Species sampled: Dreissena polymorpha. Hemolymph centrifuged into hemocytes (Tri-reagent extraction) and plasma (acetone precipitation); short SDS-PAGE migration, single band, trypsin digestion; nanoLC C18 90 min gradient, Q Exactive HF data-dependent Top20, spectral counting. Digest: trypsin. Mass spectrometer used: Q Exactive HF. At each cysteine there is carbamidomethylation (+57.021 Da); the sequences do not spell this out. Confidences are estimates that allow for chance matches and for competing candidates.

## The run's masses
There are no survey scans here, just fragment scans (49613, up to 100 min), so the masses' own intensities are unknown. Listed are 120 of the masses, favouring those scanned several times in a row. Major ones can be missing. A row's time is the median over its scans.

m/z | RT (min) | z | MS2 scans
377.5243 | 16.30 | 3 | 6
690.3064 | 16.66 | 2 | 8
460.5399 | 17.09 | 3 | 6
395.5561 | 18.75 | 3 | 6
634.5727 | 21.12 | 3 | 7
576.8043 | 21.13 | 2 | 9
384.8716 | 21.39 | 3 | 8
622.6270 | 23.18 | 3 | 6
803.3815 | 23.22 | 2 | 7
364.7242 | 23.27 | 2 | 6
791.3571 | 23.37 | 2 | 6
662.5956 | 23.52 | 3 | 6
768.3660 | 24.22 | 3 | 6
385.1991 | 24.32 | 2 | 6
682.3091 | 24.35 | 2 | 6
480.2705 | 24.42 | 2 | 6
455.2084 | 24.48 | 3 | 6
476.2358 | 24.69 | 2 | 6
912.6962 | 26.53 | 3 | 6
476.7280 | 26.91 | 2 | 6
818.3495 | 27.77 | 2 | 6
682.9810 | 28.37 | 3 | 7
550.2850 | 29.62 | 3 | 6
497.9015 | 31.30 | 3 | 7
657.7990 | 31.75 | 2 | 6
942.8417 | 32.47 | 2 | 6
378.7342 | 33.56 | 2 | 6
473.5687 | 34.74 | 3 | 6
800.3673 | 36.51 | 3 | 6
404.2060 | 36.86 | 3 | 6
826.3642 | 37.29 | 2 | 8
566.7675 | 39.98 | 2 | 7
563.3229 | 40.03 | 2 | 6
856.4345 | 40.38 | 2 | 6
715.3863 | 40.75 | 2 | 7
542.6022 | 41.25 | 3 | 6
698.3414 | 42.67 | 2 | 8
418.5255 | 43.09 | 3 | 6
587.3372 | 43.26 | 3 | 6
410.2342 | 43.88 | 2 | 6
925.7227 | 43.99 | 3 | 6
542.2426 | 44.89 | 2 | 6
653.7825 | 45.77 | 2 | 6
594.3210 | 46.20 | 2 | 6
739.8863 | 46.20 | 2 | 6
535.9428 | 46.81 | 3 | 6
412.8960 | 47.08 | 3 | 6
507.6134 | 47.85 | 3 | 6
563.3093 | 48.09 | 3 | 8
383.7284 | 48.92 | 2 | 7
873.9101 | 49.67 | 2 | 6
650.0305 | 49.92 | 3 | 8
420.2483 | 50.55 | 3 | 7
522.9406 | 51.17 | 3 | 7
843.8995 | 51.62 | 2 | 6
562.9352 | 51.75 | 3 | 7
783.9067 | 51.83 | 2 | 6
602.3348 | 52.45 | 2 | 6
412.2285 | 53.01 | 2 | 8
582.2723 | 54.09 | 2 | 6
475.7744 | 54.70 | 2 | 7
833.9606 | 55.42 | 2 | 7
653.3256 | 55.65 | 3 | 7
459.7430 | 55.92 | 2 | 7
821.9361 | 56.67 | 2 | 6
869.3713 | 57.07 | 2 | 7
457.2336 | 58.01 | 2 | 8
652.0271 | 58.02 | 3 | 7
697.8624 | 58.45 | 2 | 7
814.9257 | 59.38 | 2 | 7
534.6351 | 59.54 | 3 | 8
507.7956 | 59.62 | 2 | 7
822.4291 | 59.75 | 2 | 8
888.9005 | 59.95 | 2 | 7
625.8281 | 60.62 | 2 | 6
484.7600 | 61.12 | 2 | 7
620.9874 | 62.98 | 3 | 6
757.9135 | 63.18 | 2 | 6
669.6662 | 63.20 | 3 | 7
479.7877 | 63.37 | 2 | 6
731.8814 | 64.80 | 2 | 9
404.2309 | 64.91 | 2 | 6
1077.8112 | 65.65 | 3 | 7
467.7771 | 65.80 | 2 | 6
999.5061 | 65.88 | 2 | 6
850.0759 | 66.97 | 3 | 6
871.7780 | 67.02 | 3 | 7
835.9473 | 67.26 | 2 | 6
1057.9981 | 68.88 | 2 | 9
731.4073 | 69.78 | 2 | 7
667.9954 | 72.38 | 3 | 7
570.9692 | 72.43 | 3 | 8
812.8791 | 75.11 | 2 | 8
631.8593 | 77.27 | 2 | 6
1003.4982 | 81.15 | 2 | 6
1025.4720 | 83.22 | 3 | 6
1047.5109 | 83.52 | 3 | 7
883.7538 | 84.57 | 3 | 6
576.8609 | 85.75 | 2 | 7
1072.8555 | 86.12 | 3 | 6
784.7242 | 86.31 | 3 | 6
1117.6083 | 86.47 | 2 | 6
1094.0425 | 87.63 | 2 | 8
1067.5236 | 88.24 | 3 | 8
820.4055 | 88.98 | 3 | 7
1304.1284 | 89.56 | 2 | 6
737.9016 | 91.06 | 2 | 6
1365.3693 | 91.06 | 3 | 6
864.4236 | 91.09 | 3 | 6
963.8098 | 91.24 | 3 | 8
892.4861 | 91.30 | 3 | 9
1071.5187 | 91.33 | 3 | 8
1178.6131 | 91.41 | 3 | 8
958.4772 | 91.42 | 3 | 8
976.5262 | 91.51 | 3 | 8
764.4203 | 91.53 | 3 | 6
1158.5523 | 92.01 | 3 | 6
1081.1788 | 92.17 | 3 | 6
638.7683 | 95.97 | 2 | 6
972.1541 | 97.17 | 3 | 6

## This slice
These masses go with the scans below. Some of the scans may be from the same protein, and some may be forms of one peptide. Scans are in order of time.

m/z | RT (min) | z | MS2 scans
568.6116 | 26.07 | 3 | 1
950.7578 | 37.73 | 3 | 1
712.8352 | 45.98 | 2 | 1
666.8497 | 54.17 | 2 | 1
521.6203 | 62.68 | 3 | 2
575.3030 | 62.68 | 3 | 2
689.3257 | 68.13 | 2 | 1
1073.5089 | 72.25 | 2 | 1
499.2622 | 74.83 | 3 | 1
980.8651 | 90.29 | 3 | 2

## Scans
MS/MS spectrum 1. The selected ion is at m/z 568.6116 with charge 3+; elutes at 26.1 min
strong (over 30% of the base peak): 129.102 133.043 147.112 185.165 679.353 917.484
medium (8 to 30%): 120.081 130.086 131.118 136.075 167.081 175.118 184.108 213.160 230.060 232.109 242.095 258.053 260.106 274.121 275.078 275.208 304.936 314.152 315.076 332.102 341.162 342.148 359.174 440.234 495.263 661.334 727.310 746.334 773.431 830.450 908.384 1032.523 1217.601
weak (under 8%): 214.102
Fragment assignments: a2 at 185.165; y1-H2O at 129.102; immonium C(cam) at 133.043; y1 at 147.112; y8 at 917.484; y7 at 830.450; y9 at 1032.523; y6 at 773.431; y13²⁺ at 746.334; y1-NH3 at 130.086; y11 at 1217.601; internal-CNG at 332.102; b2 at 213.160; y2 at 275.208
Call: VLCNGQDSGPCQLKK
Estimated confidence: 0.99
Other candidates: nothing close
Protein: MD-2-related lipid-recognition domain-containing protein (DPMN_088796, A0A9D4QY75)

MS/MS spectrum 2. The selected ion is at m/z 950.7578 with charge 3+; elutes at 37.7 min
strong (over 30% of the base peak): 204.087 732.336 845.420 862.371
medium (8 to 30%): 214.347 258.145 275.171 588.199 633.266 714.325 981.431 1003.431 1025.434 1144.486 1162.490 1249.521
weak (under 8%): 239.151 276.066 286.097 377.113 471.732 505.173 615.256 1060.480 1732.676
Fragment assignments: y7 at 862.371; b8 at 845.420; b7 at 732.336; y2-NH3 at 258.145; y8 at 1025.434; y9-H2O at 1144.486; y18²⁺ at 1003.431; b6 at 633.266; y2 at 275.171; b7-H2O at 714.325; y9 at 1162.490; y10 at 1249.521; b5 at 505.173; b6-H2O at 615.256; internal-TCD at 377.113; b9²⁺ at 471.732; internal-CD at 276.066
Call: AGTCDKVIPLGGQCGSSHYPNTCDQK
Estimated confidence: 0.90
Other candidates: nothing close
Protein: Uncharacterized protein (DPMN_012306, A0A9D4N6S4)

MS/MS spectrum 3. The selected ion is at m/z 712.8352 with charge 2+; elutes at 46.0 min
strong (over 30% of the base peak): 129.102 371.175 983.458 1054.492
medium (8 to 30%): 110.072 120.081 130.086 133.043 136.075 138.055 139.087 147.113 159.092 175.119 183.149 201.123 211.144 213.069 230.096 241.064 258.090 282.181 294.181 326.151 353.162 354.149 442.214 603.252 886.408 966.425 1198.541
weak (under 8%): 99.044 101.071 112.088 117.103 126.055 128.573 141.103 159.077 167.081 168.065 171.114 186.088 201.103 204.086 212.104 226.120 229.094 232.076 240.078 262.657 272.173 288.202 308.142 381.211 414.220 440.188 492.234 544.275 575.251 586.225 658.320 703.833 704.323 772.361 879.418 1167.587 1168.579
Fragment assignments: b3 at 371.175; y8 at 983.458; y1-H2O at 129.102; y9 at 1054.492; internal-PI-CO at 183.149; a1 at 133.043; internal-PI at 211.144; b4 at 442.214; y1 at 147.113; immonium F at 120.081; b2 at 258.090; y8-NH3 at 966.425; immonium Y at 136.075; internal-PIA at 282.181; y1-NH3 at 130.086; y7 at 886.408; y2 at 294.181; a2 at 230.096; internal-PNNNY at 603.252; b3-H2O at 353.162; a4 at 414.220; y6 at 772.361; y8²⁺ at 492.234; prec-NH3²⁺ at 704.323; internal-PNNN at 440.188; y4 at 544.275; y3 at 381.211; y5 at 658.320; internal-PN at 212.104; y10 at 1167.587; b2-H2O at 240.078; prec-H2O²⁺ at 703.833; internal-NN at 229.094
Call: CPIAPNNNYSFK
Estimated confidence: 0.99
Other candidates: nothing close
Protein: MD-2-related lipid-recognition domain-containing protein (DPMN_088796, A0A9D4QY75)

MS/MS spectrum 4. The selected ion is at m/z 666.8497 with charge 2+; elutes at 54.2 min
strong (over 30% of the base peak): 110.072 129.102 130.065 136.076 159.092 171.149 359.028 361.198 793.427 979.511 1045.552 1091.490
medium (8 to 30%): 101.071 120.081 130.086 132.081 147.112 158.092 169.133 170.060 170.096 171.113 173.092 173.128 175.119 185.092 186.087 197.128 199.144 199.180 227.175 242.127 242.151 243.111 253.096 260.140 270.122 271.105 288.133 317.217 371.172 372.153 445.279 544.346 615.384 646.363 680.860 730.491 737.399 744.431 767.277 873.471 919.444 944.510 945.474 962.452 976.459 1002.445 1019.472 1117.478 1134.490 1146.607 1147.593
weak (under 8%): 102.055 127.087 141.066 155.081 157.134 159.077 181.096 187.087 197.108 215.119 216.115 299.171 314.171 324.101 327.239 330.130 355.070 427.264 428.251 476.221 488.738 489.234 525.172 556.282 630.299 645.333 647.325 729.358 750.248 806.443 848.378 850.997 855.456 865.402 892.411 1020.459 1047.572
Fragment assignments: immonium W at 159.092; y1-H2O at 129.102; y10 at 1045.552; y1 at 147.112; y9 at 944.510; y4 at 445.279; y6 at 615.384; y8 at 873.471; y7 at 744.431; b3-H2O at 371.172; y1-NH3 at 130.086; y5 at 544.346; y3 at 317.217; y11 at 1146.607; a2 at 260.140; b2-H2O at 270.122; b2 at 288.133; immonium Q at 101.071; internal-AEE at 330.130; y4-H2O at 427.264; y4-NH3 at 428.251; immonium E at 102.055; y8-H2O at 855.456; internal-AVQ at 299.171
Call: WTTAEEAVQGIK
Estimated confidence: 0.90
Other candidates: nothing close
Protein: Acetyl-CoA hydrolase (DPMN_118906, A0A9D4JRH9)

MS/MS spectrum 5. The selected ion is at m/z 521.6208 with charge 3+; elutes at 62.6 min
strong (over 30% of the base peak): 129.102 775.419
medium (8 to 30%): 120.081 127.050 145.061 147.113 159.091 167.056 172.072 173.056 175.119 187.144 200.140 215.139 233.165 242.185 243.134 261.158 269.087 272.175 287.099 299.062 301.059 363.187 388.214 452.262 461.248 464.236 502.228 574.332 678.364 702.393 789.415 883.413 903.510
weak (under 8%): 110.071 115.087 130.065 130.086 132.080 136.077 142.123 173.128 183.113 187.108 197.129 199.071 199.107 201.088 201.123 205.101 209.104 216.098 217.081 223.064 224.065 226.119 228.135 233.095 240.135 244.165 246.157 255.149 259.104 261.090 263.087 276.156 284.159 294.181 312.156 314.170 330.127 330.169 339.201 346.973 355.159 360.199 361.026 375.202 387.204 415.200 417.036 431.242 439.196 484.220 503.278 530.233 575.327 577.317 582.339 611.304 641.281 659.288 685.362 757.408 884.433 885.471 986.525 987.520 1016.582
Fragment assignments: y1-H2O at 129.102; y7 at 775.419; immonium F at 120.081; b3 at 287.099; y1 at 147.113; y4 at 464.236; y8 at 903.510; b2 at 173.056; a2 at 145.061; y8²⁺ at 452.262; y7²⁺ at 388.214; y3 at 363.187; b3-H2O at 269.087; y6 at 678.364; y1-NH3 at 130.086; y7-H2O at 757.408; y5 at 577.317; y10²⁺ at 582.339; y9 at 1016.582; b8 at 885.471; a3 at 259.104; b5-NH3 at 530.233; internal-NLF at 375.202; b9 13C at 987.520; y2 at 276.156; b9 at 986.525
Call: N[Deamidated]GNLFLKPTLTSEK
Estimated confidence: 0.85
Other candidates: NGN[Deamidated]LFLKPTLTSEK, probability 0.10
Too few site-determining ions to place the modification firmly.
Protein: GH16 domain-containing protein (DPMN_188878, A0A9D4DRI8)

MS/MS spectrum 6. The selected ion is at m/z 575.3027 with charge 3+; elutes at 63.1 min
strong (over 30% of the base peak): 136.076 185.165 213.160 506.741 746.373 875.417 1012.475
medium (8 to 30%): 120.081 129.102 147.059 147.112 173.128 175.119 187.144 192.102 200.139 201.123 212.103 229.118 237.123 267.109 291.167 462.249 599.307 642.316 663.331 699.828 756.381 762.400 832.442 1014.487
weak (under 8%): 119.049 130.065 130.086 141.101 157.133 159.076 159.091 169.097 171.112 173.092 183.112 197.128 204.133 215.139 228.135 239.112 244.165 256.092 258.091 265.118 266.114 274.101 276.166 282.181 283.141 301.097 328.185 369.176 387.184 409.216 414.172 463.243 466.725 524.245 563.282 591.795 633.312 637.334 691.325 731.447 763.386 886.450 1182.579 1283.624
Fragment assignments: a2 at 185.165; y7 at 1012.475; y6 at 875.417; y7²⁺ at 506.741; y5 at 746.373; b2 at 213.160; y10²⁺ at 642.316; y1 at 175.119; y12²⁺ at 756.381; y11²⁺ at 699.828; y4 at 599.307; immonium F at 120.081; y3 at 462.249; internal-ID-CO at 201.123; internal-ID at 229.118; internal-HE at 267.109; internal-IDTG at 387.184; y2 at 276.166; y9²⁺ at 591.795; y10 at 1283.624; immonium W at 159.091; internal-DTG-H2O at 256.092; y10-H2O²⁺ at 633.312; y9 at 1182.579; internal-DTG at 274.101; y11-NH3²⁺ at 691.325; internal-GI at 171.112; y8²⁺ at 563.282; internal-VID at 328.185; internal-TGIH at 409.216; internal-TG at 159.076; internal-HE-CO at 239.112
Call: LVIDTGIHEFHWTR
Estimated confidence: 0.99
Other candidates: nothing close
Protein: Uncharacterized protein (DPMN_012306, A0A9D4N6S4)

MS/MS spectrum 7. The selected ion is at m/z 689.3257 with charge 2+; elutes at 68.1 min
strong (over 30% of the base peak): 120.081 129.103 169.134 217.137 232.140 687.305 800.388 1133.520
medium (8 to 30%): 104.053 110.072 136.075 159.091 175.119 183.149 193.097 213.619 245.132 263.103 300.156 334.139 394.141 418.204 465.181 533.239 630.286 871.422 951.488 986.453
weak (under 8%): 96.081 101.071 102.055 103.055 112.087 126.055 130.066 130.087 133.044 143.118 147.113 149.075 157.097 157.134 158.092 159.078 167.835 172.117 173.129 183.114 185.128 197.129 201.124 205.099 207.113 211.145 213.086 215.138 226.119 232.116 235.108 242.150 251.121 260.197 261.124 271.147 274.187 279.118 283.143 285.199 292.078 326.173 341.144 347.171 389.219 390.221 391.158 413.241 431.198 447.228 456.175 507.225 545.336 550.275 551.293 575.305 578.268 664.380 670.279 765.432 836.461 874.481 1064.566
Fragment assignments: y7 at 687.305; a2 at 217.137; immonium F at 120.081; y2 at 232.140; y8 at 800.388; y11 at 1133.520; b2 at 245.132; internal-FDA at 334.139; y4 at 418.204; y6 at 630.286; y9 at 871.422; y10 at 986.453; internal-FD at 263.103; internal-MFDA at 465.181; internal-MFD at 394.141; internal-DAI at 300.156; y1 at 175.119; immonium M at 104.053; y5 at 533.239; internal-AI-CO at 157.134; internal-FD-CO at 235.108; b4 at 507.225; b5 at 578.268; internal-AIG at 242.150; y7-NH3 at 670.279; internal-MF-CO at 251.121; internal-MF at 279.118; internal-PD at 213.086; internal-AI at 185.128; y1-NH3 at 158.092; internal-PDADG at 456.175; y3 at 347.171; immonium R-NH3 at 112.087; internal-GPDA at 341.144
Call: IMFDAIGPDADGR
Estimated confidence: 0.99
Other candidates: nothing close
Protein: Sarcoplasmic calcium-binding protein (DPMN_026691, A0A9D4RCU4)

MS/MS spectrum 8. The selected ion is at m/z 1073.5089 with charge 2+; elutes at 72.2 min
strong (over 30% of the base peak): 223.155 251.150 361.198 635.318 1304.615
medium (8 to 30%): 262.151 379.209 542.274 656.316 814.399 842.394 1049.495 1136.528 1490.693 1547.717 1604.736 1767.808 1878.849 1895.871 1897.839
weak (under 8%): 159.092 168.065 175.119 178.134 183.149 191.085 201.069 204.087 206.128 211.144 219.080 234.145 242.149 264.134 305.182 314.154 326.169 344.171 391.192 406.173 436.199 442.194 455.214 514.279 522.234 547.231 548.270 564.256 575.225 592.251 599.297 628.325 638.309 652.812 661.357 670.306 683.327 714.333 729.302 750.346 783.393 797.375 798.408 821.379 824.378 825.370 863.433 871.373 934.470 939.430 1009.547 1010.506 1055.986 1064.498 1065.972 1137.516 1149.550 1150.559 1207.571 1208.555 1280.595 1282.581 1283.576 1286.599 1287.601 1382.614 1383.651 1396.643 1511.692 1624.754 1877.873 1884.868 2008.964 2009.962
Fragment assignments: y12 at 1304.615; b2 at 251.150; b3-H2O at 361.198; a2 at 223.155; y5 at 635.318; y15 at 1604.736; y16 at 1767.808; b7 at 842.394; a7 at 814.399; y17 at 1895.871; y2 at 262.151; y17-NH3 at 1878.849; b3 at 379.209; y14 at 1547.717; y10 at 1136.528; b6 at 656.316; b4 at 542.274; y13 at 1490.693; y9 at 1049.495; y7 at 863.433; y11 at 1207.571; y4 at 522.234; y1 at 175.119; prec-H2O²⁺ at 1064.498; b14 at 1511.692; y6 at 750.346; b11-NH3 at 1137.516; y12-H2O 13C at 1287.601; internal-LQ at 242.149; b7-H2O at 824.378; b5 at 599.297; y3 at 391.192; immonium W at 159.092; y12-H2O at 1286.599; a4 at 514.279; b7-NH3 at 825.370; b12 at 1283.576; internal-PASGE at 442.194; y12²⁺ at 652.812; b17 at 1884.868; b6-H2O at 638.309; internal-QYGG at 406.173; a6 at 628.325
Call: HLQYGGWPASGEIDIMESR
Estimated confidence: 0.99
Other candidates: nothing close
Protein: GH16 domain-containing protein (DPMN_188878, A0A9D4DRI8)

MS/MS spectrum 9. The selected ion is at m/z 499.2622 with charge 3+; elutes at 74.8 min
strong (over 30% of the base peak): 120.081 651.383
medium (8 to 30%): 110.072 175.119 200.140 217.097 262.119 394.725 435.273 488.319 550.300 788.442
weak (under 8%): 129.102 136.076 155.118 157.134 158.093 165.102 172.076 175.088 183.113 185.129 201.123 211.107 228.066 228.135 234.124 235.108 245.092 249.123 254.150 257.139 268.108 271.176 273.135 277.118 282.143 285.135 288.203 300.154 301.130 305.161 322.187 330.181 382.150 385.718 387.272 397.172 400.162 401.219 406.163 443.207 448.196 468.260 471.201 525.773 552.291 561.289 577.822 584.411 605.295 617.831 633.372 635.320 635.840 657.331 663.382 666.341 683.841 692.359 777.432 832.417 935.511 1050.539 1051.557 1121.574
Fragment assignments: immonium F at 120.081; y5 at 651.383; y1 at 175.119; y6²⁺ at 394.725; immonium H at 110.072; y4 at 488.319; b2 at 262.119; y6 at 788.442; internal-NL-CO at 200.140; b2-NH3 at 245.092; internal-FH at 285.135; y7 at 935.511; y9²⁺ at 561.289; y8 at 1050.539; y9 at 1121.574; y8²⁺ at 525.773; y7²⁺ at 468.260; internal-TV-H2O at 183.113; internal-NL at 228.135; y10²⁺ at 617.831; y3 at 387.272; internal-LAD at 300.154; y1-NH3 at 158.093; internal-LA-CO at 157.134; y2-NH3 at 271.176; internal-FH-CO at 257.139; y2 at 288.203; y11-NH3²⁺ at 666.341; internal-LA at 185.129; internal-HY at 301.130; internal-DFH at 400.162; a2 at 234.124; internal-ADFH at 471.201; internal-TV at 201.123; internal-HY-CO at 273.135; y5-H2O at 633.372; immonium Y at 136.076; y6-H2O²⁺ at 385.718; y9-H2O²⁺ at 552.291; internal-FHY at 448.196
Call: FNLADFHYTVLR
Estimated confidence: 0.99
Other candidates: nothing close
Protein: Uncharacterized protein (DPMN_012306, A0A9D4N6S4)

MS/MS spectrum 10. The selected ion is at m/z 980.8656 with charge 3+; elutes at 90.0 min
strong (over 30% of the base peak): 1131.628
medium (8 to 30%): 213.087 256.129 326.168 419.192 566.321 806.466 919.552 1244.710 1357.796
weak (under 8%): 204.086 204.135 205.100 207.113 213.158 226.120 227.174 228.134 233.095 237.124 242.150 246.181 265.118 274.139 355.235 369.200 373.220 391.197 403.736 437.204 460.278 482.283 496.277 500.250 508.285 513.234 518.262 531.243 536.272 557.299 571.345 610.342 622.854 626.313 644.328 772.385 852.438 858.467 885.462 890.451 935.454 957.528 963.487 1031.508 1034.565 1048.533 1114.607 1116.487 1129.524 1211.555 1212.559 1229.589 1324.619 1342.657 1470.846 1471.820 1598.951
Fragment assignments: nothing assigned
Call: unidentified

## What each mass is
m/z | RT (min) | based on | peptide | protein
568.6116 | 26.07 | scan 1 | VLCNGQDSGPCQLKK | MD-2-related lipid-recognition domain-containing protein (A0A9D4QY75)
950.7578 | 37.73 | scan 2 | AGTCDKVIPLGGQCGSSHYPNTCDQK | Uncharacterized protein (A0A9D4N6S4)
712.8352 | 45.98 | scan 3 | CPIAPNNNYSFK | MD-2-related lipid-recognition domain-containing protein (A0A9D4QY75)
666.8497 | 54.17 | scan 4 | WTTAEEAVQGIK | Acetyl-CoA hydrolase (A0A9D4JRH9)
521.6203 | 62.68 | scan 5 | N[Deamidated]GNLFLKPTLTSEK (site uncertain) | GH16 domain-containing protein (A0A9D4DRI8)
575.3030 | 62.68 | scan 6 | LVIDTGIHEFHWTR | Uncharacterized protein (A0A9D4N6S4)
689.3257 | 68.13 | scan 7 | IMFDAIGPDADGR | Sarcoplasmic calcium-binding protein (A0A9D4RCU4)
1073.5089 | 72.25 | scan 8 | HLQYGGWPASGEIDIMESR | GH16 domain-containing protein (A0A9D4DRI8)
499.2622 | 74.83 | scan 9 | FNLADFHYTVLR | Uncharacterized protein (A0A9D4N6S4)
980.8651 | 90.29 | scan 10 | unassigned | -

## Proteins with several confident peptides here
- Scans 1 and 3: 2 peptides of MD-2-related lipid-recognition domain-containing protein (DPMN_088796, A0A9D4QY75). These scans cover residues 36-50 and 99-110 of its 149 residues.
- Scans 2, 6 and 9: 3 peptides of Uncharacterized protein (DPMN_012306, A0A9D4N6S4). These scans cover residues 81-94, 149-160 and 201-226 of its 291 residues.
- Scans 5 and 8: 2 peptides of GH16 domain-containing protein (DPMN_188878, A0A9D4DRI8). These scans cover residues 193-206 and 284-302 of its 473 residues.